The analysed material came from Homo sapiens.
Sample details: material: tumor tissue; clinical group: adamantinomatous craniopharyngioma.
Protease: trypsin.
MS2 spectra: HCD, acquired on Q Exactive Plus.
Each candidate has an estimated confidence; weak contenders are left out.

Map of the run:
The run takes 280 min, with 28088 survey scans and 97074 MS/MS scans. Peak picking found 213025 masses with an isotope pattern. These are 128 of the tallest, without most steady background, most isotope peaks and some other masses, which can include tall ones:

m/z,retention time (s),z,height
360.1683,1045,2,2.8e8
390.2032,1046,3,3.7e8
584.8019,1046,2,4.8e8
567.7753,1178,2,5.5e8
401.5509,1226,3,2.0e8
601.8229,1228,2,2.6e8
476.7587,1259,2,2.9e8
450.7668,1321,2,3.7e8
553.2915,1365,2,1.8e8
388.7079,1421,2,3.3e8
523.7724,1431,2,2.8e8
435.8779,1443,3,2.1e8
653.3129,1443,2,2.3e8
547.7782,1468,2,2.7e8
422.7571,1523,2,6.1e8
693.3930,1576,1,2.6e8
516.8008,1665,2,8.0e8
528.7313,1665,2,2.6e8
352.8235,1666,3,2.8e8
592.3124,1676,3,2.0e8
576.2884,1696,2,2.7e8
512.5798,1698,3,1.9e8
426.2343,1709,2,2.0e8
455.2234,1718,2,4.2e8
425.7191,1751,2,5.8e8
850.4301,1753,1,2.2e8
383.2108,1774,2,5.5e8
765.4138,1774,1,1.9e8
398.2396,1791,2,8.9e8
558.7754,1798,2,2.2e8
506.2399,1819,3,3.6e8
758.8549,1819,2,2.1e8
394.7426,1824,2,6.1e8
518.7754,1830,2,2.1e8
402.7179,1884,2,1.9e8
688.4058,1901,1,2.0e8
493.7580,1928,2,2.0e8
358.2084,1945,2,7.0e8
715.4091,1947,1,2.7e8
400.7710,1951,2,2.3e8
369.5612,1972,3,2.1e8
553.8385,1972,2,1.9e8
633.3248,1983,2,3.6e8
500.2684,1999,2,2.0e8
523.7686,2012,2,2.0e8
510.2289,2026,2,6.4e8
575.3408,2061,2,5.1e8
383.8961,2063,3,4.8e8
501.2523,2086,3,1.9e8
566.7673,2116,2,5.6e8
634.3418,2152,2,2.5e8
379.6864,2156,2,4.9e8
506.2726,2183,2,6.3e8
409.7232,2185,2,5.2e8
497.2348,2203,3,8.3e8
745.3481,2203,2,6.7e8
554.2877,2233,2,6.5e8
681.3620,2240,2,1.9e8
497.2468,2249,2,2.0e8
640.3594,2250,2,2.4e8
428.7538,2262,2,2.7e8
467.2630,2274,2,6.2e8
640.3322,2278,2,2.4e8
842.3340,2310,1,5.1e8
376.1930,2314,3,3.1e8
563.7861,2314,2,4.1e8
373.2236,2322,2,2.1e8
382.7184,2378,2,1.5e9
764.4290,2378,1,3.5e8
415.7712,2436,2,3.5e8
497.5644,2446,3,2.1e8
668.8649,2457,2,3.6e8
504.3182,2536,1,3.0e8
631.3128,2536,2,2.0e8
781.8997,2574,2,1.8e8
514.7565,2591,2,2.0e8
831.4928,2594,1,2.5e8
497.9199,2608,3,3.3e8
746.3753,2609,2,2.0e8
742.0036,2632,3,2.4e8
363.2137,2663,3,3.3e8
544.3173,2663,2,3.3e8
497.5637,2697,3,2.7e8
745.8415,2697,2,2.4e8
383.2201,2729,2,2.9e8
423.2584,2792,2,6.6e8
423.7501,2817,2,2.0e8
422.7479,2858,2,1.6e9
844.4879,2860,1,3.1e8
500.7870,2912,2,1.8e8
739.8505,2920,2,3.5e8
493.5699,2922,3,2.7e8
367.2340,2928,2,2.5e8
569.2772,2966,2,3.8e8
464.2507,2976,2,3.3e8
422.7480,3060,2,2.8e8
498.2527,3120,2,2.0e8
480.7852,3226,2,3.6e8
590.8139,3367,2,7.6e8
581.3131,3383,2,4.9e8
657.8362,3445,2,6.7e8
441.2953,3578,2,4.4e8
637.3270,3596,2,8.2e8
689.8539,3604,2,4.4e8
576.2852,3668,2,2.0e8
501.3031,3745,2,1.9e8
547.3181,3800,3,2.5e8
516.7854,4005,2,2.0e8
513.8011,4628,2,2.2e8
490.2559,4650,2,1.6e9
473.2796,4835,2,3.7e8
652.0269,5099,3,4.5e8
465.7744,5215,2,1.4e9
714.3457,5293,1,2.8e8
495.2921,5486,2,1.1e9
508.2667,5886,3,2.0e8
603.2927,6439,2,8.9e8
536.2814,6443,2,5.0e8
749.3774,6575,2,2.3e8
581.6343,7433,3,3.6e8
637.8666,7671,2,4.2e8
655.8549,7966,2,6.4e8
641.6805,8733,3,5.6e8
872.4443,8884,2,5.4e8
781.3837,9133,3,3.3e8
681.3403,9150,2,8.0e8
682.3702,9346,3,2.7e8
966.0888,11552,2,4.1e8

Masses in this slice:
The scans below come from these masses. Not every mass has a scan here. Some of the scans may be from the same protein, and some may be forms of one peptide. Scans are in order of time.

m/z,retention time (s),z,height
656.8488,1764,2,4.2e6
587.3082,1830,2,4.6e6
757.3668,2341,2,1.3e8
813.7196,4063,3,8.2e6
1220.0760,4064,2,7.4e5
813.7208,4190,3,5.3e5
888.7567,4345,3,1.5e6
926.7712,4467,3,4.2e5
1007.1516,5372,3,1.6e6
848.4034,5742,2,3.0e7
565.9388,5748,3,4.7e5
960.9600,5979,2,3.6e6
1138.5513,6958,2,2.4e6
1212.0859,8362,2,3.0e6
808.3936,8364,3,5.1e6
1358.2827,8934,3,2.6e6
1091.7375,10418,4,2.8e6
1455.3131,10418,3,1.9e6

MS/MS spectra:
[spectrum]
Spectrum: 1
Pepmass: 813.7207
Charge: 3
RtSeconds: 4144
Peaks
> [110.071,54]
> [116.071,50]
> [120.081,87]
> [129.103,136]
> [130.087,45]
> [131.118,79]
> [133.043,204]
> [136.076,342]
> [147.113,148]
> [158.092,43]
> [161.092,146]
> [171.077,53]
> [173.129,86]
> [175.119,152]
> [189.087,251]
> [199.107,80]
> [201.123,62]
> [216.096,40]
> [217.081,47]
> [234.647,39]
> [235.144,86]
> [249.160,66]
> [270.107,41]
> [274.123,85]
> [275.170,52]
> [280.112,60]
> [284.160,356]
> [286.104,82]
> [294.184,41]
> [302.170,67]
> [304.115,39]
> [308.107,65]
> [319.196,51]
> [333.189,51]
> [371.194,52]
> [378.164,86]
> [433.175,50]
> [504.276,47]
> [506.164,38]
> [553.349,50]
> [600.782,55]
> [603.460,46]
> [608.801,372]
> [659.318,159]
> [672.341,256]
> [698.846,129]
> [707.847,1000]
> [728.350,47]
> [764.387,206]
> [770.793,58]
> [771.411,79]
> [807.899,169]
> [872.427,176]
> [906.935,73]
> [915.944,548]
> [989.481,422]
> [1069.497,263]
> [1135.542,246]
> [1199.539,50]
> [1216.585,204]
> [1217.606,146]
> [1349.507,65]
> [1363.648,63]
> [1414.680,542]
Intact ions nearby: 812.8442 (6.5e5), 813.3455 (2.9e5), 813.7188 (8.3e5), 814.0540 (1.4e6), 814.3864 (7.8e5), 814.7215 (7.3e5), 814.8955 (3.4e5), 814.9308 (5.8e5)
Match: TSLC(+57.02)FSESIPTPSNREETQQK, 99%
Peak identities: 147.113 y1 | 275.170 y2 | 504.276 y4 | 1216.585 y10 | 608.801 y10 2+ | 659.318 y11 2+ | 1414.680 y12 | 707.847 y12 2+ | 764.387 y13 2+ | 807.899 y14 2+ | 872.427 y15 2+ | 915.944 y16 2+ | 989.481 y17 2+ | 1069.497 y18 2+ | 189.087 b2 | 302.170 b3 | 129.103 y1-H2O | 130.087 y1-NH3 | 698.846 y12-H2O 2+ | 906.935 y16-H2O 2+ | 171.077 b2-H2O | 284.160 b3-H2O | 161.092 a2 | 173.129 internal SL-CO | 199.107 internal PT | 201.123 internal SL | 217.081 internal SE | 274.123 internal LC(+57.02) | 280.112 internal C(+57.02)F-CO | 286.104 internal SES-H2O | 304.115 internal SES | 308.107 internal C(+57.02)F | 120.081 immonium F | 133.043 immonium C(cam)

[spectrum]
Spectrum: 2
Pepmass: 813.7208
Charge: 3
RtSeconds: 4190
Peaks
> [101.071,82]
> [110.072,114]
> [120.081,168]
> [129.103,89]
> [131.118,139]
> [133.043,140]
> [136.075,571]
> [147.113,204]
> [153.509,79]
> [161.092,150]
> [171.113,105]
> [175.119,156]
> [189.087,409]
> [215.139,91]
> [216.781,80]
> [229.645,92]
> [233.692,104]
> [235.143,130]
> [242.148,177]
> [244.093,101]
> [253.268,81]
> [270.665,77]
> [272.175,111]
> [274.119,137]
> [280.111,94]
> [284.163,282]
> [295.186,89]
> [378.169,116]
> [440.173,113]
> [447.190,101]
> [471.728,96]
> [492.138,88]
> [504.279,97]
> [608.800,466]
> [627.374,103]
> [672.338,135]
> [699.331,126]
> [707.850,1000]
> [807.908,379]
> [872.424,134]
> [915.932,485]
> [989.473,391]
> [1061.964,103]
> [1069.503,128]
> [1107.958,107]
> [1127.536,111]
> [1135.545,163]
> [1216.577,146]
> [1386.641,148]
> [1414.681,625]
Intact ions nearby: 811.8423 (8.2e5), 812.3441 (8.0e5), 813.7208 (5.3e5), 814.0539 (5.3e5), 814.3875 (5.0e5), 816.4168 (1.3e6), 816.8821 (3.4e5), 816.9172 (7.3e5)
Same precursor as scan 1. Shared peaks include that scan's y10 2+, y12, y12 2+, y14 2+, y15 2+, y16 2+, y17 2+ and y18 2+.
Match: TSLC(+57.02)FSESIPTPSNREETQQK, 99%
Peak identities: 147.113 y1 | 504.279 y4 | 1216.577 y10 | 608.800 y10 2+ | 1414.681 y12 | 707.850 y12 2+ | 807.908 y14 2+ | 872.424 y15 2+ | 915.932 y16 2+ | 989.473 y17 2+ | 1069.503 y18 2+ | 189.087 b2 | 129.103 y1-H2O | 699.331 y12-NH3 2+ | 284.163 b3-H2O | 161.092 a2 | 274.119 internal LC(+57.02) | 101.071 immonium Q | 120.081 immonium F | 133.043 immonium C(cam)

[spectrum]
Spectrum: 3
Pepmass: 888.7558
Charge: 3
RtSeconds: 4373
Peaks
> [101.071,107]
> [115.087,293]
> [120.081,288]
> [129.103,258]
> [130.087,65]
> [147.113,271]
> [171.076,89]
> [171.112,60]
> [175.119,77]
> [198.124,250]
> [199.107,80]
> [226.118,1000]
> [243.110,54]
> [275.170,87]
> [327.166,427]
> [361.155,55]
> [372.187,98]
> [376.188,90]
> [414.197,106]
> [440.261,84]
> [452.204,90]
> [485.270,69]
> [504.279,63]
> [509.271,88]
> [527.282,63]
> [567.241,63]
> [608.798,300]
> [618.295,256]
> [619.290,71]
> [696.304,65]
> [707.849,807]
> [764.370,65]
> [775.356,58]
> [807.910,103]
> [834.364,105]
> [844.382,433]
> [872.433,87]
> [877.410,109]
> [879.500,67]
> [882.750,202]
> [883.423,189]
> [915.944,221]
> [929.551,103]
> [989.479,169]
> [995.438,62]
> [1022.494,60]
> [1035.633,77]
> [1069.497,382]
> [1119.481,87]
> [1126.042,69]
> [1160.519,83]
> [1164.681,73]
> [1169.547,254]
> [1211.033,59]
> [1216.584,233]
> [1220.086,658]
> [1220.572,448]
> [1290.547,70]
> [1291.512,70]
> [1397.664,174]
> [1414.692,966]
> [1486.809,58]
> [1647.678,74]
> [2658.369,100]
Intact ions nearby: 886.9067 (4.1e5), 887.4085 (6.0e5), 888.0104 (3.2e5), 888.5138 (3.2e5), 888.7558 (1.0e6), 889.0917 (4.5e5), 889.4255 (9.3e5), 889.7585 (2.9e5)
Against scan 2, the neutral mass is about 225.11 Da heavier. Recurring here: scan 2's y10 2+, y12, y12 2+, y14 2+, y15 2+, y16 2+, y17 2+ and y18 2+. Moved by the same mass: that scan's b2 to 414.197 (b4 here).
Match: PQTSLC(+57.02)FSESIPTPSNREETQQK, 99%
Peak identities: 147.113 y1 | 275.170 y2 | 504.279 y4 | 1216.584 y10 | 608.798 y10 2+ | 1414.692 y12 | 707.849 y12 2+ | 807.910 y14 2+ | 872.433 y15 2+ | 915.944 y16 2+ | 989.479 y17 2+ | 1069.497 y18 2+ | 1126.042 y19 2+ | 1169.547 y20 2+ | 1220.086 y21 2+ | 226.118 b2 | 327.166 b3 | 414.197 b4 | 527.282 b5 | 129.103 y1-H2O | 130.087 y1-NH3 | 1397.664 y12-NH3 | 509.271 b5-H2O | 1119.481 b10-H2O | 198.124 a2 | 882.750 precursor-H2O 3+ | 171.112 internal PT-CO | 199.107 internal PT | 361.155 internal SLC(+57.02) | 101.071 immonium Q | 120.081 immonium F

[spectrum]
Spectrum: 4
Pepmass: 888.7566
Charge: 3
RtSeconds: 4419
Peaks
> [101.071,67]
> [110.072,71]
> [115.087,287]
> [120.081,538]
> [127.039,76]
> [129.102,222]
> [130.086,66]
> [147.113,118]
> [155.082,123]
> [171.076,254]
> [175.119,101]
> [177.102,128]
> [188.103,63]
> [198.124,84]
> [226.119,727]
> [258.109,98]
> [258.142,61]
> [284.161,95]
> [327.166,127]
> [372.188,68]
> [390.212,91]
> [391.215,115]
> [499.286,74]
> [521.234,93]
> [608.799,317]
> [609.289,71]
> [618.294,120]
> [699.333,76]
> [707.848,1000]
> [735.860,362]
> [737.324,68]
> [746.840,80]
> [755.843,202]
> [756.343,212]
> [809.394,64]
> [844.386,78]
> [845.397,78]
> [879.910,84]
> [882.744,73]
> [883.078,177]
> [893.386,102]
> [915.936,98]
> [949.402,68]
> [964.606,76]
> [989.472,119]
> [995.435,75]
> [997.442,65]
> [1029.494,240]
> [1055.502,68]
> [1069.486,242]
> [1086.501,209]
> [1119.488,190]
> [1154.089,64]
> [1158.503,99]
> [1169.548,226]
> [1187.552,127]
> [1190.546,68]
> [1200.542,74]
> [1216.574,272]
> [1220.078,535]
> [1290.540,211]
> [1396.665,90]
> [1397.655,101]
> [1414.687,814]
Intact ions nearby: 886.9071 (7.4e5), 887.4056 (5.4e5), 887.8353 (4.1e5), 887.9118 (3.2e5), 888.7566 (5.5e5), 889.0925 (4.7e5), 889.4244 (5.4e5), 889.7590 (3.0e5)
Same precursor as scan 3. Recurring here: that scan's y10 2+, y12, y12 2+, y16 2+, y17 2+, y18 2+, y20 2+ and y21 2+.
Match: PQTSLC(+57.02)FSESIPTPSNREETQQK, 90%
Peak identities: 147.113 y1 | 1216.574 y10 | 608.799 y10 2+ | 1414.687 y12 | 707.848 y12 2+ | 915.936 y16 2+ | 989.472 y17 2+ | 1069.486 y18 2+ | 1169.548 y20 2+ | 1220.078 y21 2+ | 226.119 b2 | 327.166 b3 | 129.102 y1-H2O | 130.086 y1-NH3 | 258.142 y2-NH3 | 1396.665 y12-H2O | 1397.655 y12-NH3 | 699.333 y12-NH3 2+ | 1119.488 b10-H2O | 198.124 a2 | 882.744 precursor-H2O 3+ | 883.078 precursor-NH3 3+ | 101.071 immonium Q | 120.081 immonium F

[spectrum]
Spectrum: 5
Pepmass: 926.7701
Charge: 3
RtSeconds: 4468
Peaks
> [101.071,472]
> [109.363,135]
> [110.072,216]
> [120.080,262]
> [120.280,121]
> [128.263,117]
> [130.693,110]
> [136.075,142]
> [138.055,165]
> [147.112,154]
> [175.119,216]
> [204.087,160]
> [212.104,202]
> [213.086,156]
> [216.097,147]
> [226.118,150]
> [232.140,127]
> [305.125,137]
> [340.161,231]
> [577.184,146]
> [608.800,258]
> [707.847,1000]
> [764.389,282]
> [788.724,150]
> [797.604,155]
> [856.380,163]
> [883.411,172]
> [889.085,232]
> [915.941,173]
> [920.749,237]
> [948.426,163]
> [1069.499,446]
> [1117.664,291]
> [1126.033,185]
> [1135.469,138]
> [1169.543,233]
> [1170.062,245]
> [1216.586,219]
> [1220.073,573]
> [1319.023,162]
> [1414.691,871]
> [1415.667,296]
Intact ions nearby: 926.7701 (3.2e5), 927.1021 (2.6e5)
Against scan 4, this peptide measures about 114.04 Da heavier. Shared peaks include scan 4's y10, y10 2+, y12, y12 2+, y16 2+, y18 2+, y20 2+ and y21 2+. Moved by the same mass: that scan's b2 to 340.161 (b3 here).
Match: NPQTSLC(+57.02)FSESIPTPSNREETQQK, 90%
Peak identities: 147.112 y1 | 1216.586 y10 | 608.800 y10 2+ | 1414.691 y12 | 707.847 y12 2+ | 764.389 y13 2+ | 915.941 y16 2+ | 1069.499 y18 2+ | 1126.033 y19 2+ | 1169.543 y20 2+ | 1220.073 y21 2+ | 212.104 b2 | 340.161 b3 | 948.426 b8 | 226.118 internal PQ | 101.071 immonium Q | 120.080 immonium F

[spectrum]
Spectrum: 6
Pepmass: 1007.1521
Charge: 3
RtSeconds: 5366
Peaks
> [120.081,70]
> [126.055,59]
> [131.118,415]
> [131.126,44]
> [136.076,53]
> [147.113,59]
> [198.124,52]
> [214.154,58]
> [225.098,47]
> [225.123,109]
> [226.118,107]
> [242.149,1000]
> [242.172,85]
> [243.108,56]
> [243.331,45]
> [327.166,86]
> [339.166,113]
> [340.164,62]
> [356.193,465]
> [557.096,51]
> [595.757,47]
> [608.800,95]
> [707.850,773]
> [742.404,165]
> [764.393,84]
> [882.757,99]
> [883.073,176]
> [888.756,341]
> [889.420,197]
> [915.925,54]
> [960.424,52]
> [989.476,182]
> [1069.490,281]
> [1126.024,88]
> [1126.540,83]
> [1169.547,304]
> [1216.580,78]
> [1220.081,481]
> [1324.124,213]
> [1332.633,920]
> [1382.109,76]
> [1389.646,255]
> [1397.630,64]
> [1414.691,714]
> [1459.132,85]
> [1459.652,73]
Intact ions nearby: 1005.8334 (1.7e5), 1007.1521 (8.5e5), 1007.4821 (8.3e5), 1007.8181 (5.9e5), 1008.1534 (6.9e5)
Against scan 5, the neutral mass is about 241.15 Da heavier. Shared peaks include that scan's y10 2+, y12, y12 2+, y13 2+, y18 2+, y19 2+, y20 2+ and y21 2+.
Match: LQNPQTSLC(+57.02)FSESIPTPSNREETQQK, 90%
Peak identities: 147.113 y1 | 1216.580 y10 | 608.800 y10 2+ | 1414.691 y12 | 707.850 y12 2+ | 764.393 y13 2+ | 989.476 y17 2+ | 1069.490 y18 2+ | 1126.024 y19 2+ | 1169.547 y20 2+ | 1220.081 y21 2+ | 1332.633 y23 2+ | 888.756 y23 3+ | 1389.646 y24 2+ | 242.149 b2 | 356.193 b3 | 1324.124 y23-NH3 2+ | 225.123 b2-NH3 | 339.166 b3-NH3 | 214.154 a2 | 198.124 internal PQ-CO | 226.118 internal PQ | 243.108 internal QN | 327.166 internal PQT | 120.081 immonium F

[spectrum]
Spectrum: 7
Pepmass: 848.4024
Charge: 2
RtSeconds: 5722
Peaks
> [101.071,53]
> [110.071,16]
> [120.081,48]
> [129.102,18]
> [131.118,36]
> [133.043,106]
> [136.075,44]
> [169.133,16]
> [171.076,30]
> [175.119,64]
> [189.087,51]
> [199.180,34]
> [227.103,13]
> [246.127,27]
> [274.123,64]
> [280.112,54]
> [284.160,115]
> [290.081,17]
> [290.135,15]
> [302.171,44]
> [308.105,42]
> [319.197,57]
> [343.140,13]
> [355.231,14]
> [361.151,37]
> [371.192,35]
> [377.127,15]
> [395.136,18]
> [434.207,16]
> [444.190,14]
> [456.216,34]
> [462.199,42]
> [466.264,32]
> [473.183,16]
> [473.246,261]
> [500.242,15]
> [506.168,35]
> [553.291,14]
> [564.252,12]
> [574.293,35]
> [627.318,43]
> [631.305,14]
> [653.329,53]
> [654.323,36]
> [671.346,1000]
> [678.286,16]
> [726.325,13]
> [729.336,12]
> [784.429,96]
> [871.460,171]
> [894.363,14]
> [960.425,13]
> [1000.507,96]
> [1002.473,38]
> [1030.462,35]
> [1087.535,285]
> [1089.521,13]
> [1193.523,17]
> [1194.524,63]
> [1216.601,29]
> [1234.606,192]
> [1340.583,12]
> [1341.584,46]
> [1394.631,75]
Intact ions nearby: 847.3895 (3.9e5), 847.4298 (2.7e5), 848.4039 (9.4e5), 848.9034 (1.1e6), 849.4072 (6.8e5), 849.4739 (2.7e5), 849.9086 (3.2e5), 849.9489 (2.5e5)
Relative to scan 1, this peptide measures about 743.35 Da lighter. Recurring here: that scan's b2 and b3. Shifted by that mass: that scan's y10 to 473.246 (y4 here), y12 to 671.346 (y6 here).
Match: TSLC(+57.02)FSESIPTPSNR, 99%
Peak identities: 175.119 y1 | 473.246 y4 | 574.293 y5 | 671.346 y6 | 784.429 y7 | 871.460 y8 | 1000.507 y9 | 1087.535 y10 | 1234.606 y11 | 1394.631 y12 | 189.087 b2 | 302.171 b3 | 462.199 b4 | 456.216 y4-NH3 | 653.329 y6-H2O | 654.323 y6-NH3 | 1216.601 y11-H2O | 171.076 b2-H2O | 284.160 b3-H2O | 444.190 b4-H2O | 678.286 b6-H2O | 894.363 b8-H2O | 434.207 a4 | 246.127 internal LC(+57.02)-CO | 274.123 internal LC(+57.02) | 280.112 internal C(+57.02)F-CO | 308.105 internal C(+57.02)F | 361.151 internal SLC(+57.02) | 377.127 internal C(+57.02)FS-H2O | 395.136 internal C(+57.02)FS | 120.081 immonium F | 133.043 immonium C(cam)

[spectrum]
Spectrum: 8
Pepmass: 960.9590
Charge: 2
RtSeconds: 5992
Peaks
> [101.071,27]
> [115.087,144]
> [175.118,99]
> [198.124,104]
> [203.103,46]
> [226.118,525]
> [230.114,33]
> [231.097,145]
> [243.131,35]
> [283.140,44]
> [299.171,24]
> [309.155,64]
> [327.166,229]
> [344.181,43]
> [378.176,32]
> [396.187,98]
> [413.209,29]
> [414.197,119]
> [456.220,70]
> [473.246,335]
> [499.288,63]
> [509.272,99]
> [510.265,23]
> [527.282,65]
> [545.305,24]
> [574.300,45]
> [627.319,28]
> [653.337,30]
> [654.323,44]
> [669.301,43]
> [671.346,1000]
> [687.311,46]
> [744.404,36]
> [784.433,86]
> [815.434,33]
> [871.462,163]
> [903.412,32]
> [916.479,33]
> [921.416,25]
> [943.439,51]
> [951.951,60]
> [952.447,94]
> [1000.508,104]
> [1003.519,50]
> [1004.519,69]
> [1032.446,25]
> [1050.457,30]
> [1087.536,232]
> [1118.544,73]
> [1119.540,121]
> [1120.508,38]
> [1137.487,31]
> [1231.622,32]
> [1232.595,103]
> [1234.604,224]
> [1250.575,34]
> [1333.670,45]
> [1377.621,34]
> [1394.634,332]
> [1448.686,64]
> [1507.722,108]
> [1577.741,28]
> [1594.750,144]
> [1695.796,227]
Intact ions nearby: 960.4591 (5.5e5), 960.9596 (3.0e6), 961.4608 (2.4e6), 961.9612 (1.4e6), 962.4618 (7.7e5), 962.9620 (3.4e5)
Relative to scan 7, this peptide measures about 225.11 Da heavier. Shared peaks include that scan's y4, y6, y7, y8, y9, y10, y11 and y12. Shifted by that mass: that scan's b2 to 414.197 (b4 here), b3 to 527.282 (b5 here), b4 to 687.311 (b6 here).
Match: PQTSLC(+57.02)FSESIPTPSNR, 99%
Peak identities: 175.118 y1 | 473.246 y4 | 671.346 y6 | 784.433 y7 | 871.462 y8 | 1000.508 y9 | 1087.536 y10 | 1234.604 y11 | 1394.634 y12 | 1507.722 y13 | 1594.750 y14 | 1695.796 y15 | 226.118 b2 | 327.166 b3 | 414.197 b4 | 527.282 b5 | 687.311 b6 | 921.416 b8 | 1050.457 b9 | 1137.487 b10 | 1250.575 b11 | 456.220 y4-NH3 | 653.337 y6-H2O | 654.323 y6-NH3 | 1377.621 y12-NH3 | 309.155 b3-H2O | 396.187 b4-H2O | 509.272 b5-H2O | 669.301 b6-H2O | 1032.446 b9-H2O | 198.124 a2 | 299.171 a3 | 499.288 a5 | 951.951 precursor-H2O 2+ | 952.447 precursor-NH3 2+ | 230.114 internal QT | 101.071 immonium Q

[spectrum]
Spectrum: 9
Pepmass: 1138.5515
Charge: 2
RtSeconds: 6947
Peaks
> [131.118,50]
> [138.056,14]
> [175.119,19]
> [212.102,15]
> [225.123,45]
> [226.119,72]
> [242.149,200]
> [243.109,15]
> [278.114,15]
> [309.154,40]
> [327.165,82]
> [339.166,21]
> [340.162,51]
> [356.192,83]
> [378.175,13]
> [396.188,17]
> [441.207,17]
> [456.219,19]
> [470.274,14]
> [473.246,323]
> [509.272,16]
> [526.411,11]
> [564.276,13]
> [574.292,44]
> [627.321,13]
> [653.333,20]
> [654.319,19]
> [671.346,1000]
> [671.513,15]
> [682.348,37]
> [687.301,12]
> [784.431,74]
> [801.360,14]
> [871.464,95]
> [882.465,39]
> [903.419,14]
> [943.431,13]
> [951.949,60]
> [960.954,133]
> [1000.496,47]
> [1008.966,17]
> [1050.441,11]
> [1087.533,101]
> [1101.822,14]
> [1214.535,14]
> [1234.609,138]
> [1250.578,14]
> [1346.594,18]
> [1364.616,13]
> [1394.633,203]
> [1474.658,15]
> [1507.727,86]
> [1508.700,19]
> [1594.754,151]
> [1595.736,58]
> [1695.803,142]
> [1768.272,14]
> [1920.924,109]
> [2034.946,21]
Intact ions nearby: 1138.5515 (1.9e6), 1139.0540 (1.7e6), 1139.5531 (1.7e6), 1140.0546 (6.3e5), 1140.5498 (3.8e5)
Compared with scan 8, the neutral mass is about 355.18 Da heavier. Recurring here: that scan's y8, y9, y10, y11, y12, y13, y14 and y15. Shifted by that mass: scan 8's b3 to 682.348 (b6 here), b5 to 882.465 (b8 here).
Match: LQNPQTSLC(+57.02)FSESIPTPSNR, 99%
Peak identities: 175.119 y1 | 473.246 y4 | 574.292 y5 | 671.346 y6 | 784.431 y7 | 871.464 y8 | 1000.496 y9 | 1087.533 y10 | 1234.609 y11 | 1394.633 y12 | 1507.727 y13 | 1594.754 y14 | 1695.803 y15 | 1920.924 y17 | 960.954 y17 2+ | 2034.946 y18 | 242.149 b2 | 356.192 b3 | 682.348 b6 | 882.465 b8 | 456.219 y4-NH3 | 653.333 y6-H2O | 654.319 y6-NH3 | 903.419 y16-H2O 2+ | 951.949 y17-H2O 2+ | 1008.966 y18-H2O 2+ | 225.123 b2-NH3 | 339.166 b3-NH3 | 564.276 b5-NH3 | 1474.658 b13-H2O | 212.102 internal NP | 226.119 internal PQ | 243.109 internal QN | 309.154 internal PQT-H2O | 327.165 internal PQT | 340.162 internal QNP | 441.207 internal NPQT

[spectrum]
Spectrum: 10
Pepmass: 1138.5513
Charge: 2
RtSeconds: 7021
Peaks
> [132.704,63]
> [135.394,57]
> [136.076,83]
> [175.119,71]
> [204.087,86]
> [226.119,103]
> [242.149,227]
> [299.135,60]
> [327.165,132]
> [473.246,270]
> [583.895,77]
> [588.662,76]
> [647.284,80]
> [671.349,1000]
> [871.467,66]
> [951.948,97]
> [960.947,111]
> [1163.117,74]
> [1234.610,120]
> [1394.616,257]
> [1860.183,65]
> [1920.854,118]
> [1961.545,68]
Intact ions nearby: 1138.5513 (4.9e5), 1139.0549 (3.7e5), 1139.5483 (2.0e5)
Same precursor as scan 9. The peaks in common include scan 9's b2, y1, y4, y6, y8, y11, y12 and y17 2+.
Match: LQNPQTSLC(+57.02)FSESIPTPSNR, 90%
Peak identities: 175.119 y1 | 473.246 y4 | 671.349 y6 | 871.467 y8 | 1234.610 y11 | 1394.616 y12 | 960.947 y17 2+ | 242.149 b2 | 951.948 y17-H2O 2+ | 226.119 internal PQ | 299.135 internal PSN | 327.165 internal PQT

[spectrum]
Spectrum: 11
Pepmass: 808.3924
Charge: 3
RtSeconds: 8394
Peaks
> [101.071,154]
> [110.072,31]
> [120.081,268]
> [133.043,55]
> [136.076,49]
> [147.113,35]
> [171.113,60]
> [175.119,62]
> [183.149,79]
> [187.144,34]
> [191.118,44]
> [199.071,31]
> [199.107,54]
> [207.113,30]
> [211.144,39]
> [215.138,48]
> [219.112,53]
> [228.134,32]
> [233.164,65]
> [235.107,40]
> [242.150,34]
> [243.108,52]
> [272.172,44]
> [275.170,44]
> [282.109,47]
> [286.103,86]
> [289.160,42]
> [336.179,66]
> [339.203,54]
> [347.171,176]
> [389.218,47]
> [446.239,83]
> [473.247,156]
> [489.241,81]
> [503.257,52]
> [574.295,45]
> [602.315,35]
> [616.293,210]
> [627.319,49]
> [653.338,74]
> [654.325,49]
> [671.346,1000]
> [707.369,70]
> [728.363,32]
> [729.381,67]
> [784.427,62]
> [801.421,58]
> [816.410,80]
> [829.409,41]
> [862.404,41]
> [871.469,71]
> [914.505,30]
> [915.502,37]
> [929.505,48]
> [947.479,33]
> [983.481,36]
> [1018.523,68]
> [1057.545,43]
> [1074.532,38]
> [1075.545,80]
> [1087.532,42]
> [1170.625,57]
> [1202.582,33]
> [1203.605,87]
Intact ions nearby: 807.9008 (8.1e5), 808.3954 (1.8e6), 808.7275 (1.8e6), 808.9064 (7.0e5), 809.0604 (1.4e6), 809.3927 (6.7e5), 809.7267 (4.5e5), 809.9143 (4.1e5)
Compared with scan 9, the neutral mass is about 147.07 Da heavier. The peaks in common include that scan's y1, y4, y5, y6, y7, y8 and y10. Moved by the same mass: scan 9's b2 to 389.218 (b3 here), b3 to 503.257 (b4 here), b6 to 829.409 (b7 here).
Match: FLQNPQTSLC(+57.02)FSESIPTPSNR, 99%
Peak identities: 175.119 y1 | 289.160 y2 | 473.247 y4 | 574.295 y5 | 671.346 y6 | 336.179 y6 2+ | 784.427 y7 | 871.469 y8 | 1087.532 y10 | 389.218 b3 | 503.257 b4 | 728.363 b6 | 829.409 b7 | 653.338 y6-H2O | 654.325 y6-NH3 | 983.481 y9-NH3 | 233.164 a2 | 801.421 a7 | 171.113 internal PT-CO | 183.149 internal IP-CO | 199.107 internal PT | 207.113 internal FS-CO | 211.144 internal IP | 235.107 internal FS | 242.150 internal LQ | 243.108 internal QN | 101.071 immonium Q | 120.081 immonium F | 133.043 immonium C(cam)

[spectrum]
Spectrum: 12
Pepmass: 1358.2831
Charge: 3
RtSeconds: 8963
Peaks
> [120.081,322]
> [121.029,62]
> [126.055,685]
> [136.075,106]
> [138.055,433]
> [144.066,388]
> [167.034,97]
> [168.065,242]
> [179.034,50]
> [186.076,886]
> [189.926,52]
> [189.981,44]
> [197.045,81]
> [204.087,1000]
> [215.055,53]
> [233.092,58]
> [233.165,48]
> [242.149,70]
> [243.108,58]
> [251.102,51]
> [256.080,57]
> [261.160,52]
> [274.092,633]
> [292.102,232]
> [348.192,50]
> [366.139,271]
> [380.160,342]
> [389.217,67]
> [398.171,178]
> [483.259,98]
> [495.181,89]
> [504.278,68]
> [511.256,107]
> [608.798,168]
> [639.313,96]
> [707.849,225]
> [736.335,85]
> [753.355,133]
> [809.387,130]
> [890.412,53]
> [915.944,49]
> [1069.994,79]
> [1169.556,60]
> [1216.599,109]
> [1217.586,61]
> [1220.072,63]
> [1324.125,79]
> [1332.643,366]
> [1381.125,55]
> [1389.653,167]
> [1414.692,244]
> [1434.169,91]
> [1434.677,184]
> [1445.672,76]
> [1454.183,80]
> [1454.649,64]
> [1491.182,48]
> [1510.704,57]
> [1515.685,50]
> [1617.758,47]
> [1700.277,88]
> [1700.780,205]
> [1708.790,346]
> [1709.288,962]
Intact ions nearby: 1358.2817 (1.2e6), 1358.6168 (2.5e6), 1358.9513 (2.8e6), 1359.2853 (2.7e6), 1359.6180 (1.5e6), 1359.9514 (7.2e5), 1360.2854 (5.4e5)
Match: unidentified

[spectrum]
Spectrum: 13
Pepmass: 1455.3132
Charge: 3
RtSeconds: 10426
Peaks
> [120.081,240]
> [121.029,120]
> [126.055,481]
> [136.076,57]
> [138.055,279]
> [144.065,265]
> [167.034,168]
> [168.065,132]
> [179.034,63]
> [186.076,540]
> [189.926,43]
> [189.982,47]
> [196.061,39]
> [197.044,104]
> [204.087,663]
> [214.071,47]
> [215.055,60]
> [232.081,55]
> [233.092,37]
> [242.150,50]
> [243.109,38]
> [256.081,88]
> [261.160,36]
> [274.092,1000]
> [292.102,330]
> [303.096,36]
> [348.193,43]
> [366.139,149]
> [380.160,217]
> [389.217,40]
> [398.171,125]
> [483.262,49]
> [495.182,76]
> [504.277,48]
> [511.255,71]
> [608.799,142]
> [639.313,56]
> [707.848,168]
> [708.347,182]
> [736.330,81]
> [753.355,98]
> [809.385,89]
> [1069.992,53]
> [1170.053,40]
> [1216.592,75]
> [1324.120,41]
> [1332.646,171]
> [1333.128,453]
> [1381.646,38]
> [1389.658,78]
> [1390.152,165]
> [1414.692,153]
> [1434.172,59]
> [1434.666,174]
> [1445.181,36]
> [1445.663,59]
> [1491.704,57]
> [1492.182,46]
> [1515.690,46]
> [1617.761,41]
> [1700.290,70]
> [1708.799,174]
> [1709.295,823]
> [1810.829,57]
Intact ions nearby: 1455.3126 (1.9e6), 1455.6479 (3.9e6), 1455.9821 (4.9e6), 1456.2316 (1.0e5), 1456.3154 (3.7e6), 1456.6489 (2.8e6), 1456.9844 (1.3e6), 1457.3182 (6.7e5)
Match: no confident match

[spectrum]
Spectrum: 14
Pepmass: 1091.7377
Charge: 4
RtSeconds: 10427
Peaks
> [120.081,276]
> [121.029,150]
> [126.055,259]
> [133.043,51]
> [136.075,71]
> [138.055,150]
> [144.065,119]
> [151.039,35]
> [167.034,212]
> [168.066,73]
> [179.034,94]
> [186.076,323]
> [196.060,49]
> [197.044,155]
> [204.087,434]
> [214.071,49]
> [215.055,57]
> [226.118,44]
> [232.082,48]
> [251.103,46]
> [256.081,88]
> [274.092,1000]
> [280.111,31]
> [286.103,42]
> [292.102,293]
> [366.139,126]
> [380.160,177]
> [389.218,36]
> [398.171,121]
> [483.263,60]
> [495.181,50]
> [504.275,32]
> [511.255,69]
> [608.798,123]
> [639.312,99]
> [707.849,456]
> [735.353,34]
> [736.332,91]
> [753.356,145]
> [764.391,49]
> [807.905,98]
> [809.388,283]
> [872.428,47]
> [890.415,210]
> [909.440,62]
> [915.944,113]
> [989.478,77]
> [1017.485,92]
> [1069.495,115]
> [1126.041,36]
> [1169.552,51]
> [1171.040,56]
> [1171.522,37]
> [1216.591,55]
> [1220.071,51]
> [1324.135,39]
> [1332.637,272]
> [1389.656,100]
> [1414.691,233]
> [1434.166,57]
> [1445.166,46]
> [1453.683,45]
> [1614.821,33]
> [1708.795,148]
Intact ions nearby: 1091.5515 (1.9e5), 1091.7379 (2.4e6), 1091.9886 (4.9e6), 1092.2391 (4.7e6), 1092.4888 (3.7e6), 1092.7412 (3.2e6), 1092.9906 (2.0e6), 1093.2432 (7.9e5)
Match: YSFLQNPQTSLC(+57.02)FSESIPTPSNREETQQK and O-linked sugar of composition HexNAc1Hex1NeuAc2 (+947.323 Da), position not fixed by the fragments, 90%
Peak identities: 504.275 y4 | 1216.591 y10 | 608.798 y10 2+ | 1414.691 y12 | 707.849 y12 2+ | 764.391 y13 2+ | 1614.821 y14 | 807.905 y14 2+ | 872.428 y15 2+ | 915.944 y16 2+ | 989.478 y17 2+ | 1069.495 y18 2+ | 1126.041 y19 2+ | 1169.552 y20 2+ | 1220.071 y21 2+ | 1332.637 y23 2+ | 1389.656 y24 2+ | 1453.683 y25 2+ | 251.103 b2 | 398.171 b3 | 511.255 b4 | 639.312 b5 | 753.356 b6 | 1445.166 y25-NH3 2+ | 380.160 b3-H2O | 736.332 b6-NH3 | 483.263 a4 | 138.055 oxonium HexNAc fragment | 144.065 oxonium HexNAc fragment | 168.066 oxonium HexNAc-2H2O | 186.076 oxonium HexNAc-H2O | 204.087 oxonium HexNAc | 274.092 oxonium NeuAc-H2O | 292.102 oxonium NeuAc | 366.139 oxonium HexHexNAc | 1708.795 Y0 2+ | 226.118 internal PQ | 389.218 internal FLQ | 120.081 immonium F | 133.043 immonium C(cam) | 136.075 immonium Y

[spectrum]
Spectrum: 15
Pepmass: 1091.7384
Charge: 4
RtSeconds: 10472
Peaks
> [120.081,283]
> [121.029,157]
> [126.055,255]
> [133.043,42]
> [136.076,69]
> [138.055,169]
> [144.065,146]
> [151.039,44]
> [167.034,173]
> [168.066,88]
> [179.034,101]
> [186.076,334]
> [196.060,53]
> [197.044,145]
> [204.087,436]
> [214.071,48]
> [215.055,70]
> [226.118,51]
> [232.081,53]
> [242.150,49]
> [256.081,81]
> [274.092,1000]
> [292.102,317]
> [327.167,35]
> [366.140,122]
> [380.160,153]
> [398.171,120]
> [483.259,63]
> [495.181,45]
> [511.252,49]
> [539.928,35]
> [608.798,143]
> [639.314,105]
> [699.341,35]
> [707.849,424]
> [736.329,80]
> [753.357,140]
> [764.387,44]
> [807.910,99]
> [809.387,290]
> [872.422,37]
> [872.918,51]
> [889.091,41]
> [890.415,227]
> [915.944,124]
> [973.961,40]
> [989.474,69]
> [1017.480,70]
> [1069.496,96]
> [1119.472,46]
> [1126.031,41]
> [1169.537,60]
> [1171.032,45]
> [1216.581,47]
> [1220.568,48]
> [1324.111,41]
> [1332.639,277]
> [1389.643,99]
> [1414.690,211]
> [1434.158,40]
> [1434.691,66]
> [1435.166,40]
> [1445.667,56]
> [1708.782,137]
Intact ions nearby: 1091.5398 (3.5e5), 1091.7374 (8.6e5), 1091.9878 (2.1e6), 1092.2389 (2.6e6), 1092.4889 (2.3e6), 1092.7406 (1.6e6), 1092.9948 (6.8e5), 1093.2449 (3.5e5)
Match: YSFLQNPQTSLC(+57.02)FSESIPTPSNREETQQK with O-linked sugar of composition HexNAc1Hex1NeuAc2 (+947.323 Da); the site is not settled, 90%
Peak identities: 1216.581 y10 | 608.798 y10 2+ | 1414.690 y12 | 707.849 y12 2+ | 764.387 y13 2+ | 807.910 y14 2+ | 872.422 y15 2+ | 915.944 y16 2+ | 989.474 y17 2+ | 1069.496 y18 2+ | 1126.031 y19 2+ | 1169.537 y20 2+ | 1332.639 y23 2+ | 1389.643 y24 2+ | 398.171 b3 | 511.252 b4 | 639.314 b5 | 753.357 b6 | 699.341 y12-NH3 2+ | 1324.111 y23-NH3 2+ | 380.160 b3-H2O | 736.329 b6-NH3 | 483.259 a4 | 138.055 oxonium HexNAc fragment | 144.065 oxonium HexNAc fragment | 168.066 oxonium HexNAc-2H2O | 186.076 oxonium HexNAc-H2O | 204.087 oxonium HexNAc | 274.092 oxonium NeuAc-H2O | 292.102 oxonium NeuAc | 366.140 oxonium HexHexNAc | 1708.782 Y0 2+ | 226.118 internal PQ | 242.150 internal LQ | 327.167 internal PQT | 120.081 immonium F | 133.043 immonium C(cam) | 136.076 immonium Y | 872.918 y15 2+ M+1

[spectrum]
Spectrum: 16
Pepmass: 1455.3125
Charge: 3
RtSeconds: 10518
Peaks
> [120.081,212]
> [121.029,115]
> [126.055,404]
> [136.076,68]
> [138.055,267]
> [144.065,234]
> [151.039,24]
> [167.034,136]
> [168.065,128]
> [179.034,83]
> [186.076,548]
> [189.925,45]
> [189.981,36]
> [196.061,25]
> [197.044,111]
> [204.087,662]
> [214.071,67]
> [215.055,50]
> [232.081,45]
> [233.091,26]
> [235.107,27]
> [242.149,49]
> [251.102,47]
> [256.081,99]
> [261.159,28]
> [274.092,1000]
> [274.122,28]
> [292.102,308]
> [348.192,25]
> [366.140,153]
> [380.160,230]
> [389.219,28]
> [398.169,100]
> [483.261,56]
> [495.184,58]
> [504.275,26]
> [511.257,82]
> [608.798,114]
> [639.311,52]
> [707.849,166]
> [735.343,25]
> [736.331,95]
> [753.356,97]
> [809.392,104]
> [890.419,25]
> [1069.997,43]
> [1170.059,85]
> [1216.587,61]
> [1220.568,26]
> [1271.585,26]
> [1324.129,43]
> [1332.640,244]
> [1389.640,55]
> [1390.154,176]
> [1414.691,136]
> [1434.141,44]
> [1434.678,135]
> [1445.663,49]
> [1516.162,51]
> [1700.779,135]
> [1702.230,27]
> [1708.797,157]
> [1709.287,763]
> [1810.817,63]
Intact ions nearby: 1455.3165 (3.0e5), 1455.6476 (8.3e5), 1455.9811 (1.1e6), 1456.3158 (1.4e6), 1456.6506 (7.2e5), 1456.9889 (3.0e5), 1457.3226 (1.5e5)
Match: unknown

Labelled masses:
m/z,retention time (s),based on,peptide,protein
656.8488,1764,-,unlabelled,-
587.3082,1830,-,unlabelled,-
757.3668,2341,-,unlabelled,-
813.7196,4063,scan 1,TSLC(+57.02)FSESIPTPSNREETQQK,GH1
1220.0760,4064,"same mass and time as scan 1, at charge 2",TSLC(+57.02)FSESIPTPSNREETQQK,GH1
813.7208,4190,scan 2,TSLC(+57.02)FSESIPTPSNREETQQK,GH1
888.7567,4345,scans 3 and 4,PQTSLC(+57.02)FSESIPTPSNREETQQK,GH1
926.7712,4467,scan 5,NPQTSLC(+57.02)FSESIPTPSNREETQQK,GH1
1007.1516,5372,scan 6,LQNPQTSLC(+57.02)FSESIPTPSNREETQQK,GH1
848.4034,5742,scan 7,TSLC(+57.02)FSESIPTPSNR,GH1 (or a close relative)
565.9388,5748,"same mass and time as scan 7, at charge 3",TSLC(+57.02)FSESIPTPSNR,GH1 (or a close relative)
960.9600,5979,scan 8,PQTSLC(+57.02)FSESIPTPSNR,GH1 (or a close relative)
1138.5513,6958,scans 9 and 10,LQNPQTSLC(+57.02)FSESIPTPSNR,GH1 (or a close relative)
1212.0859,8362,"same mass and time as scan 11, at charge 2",FLQNPQTSLC(+57.02)FSESIPTPSNR,GH1 (or a close relative)
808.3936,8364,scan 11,FLQNPQTSLC(+57.02)FSESIPTPSNR,GH1 (or a close relative)
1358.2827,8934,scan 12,unlabelled,-
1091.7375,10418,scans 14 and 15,YSFLQNPQTSLC(+57.02)FSESIPTPSNREETQQK with O-linked sugar of composition HexNAc1Hex1NeuAc2 (+947.323 Da) (unlocalised),GH1
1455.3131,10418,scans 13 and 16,unlabelled,-

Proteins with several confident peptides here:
- Scans 1, 2, 3, 4, 5, 6, 7, 8, 9, 10, 11, 14 and 15: 9 peptides of Somatotropin (GH1, P01241). These scans cover residues 68-96 of its 217 residues. 4 of the peptides could also come from a close relative.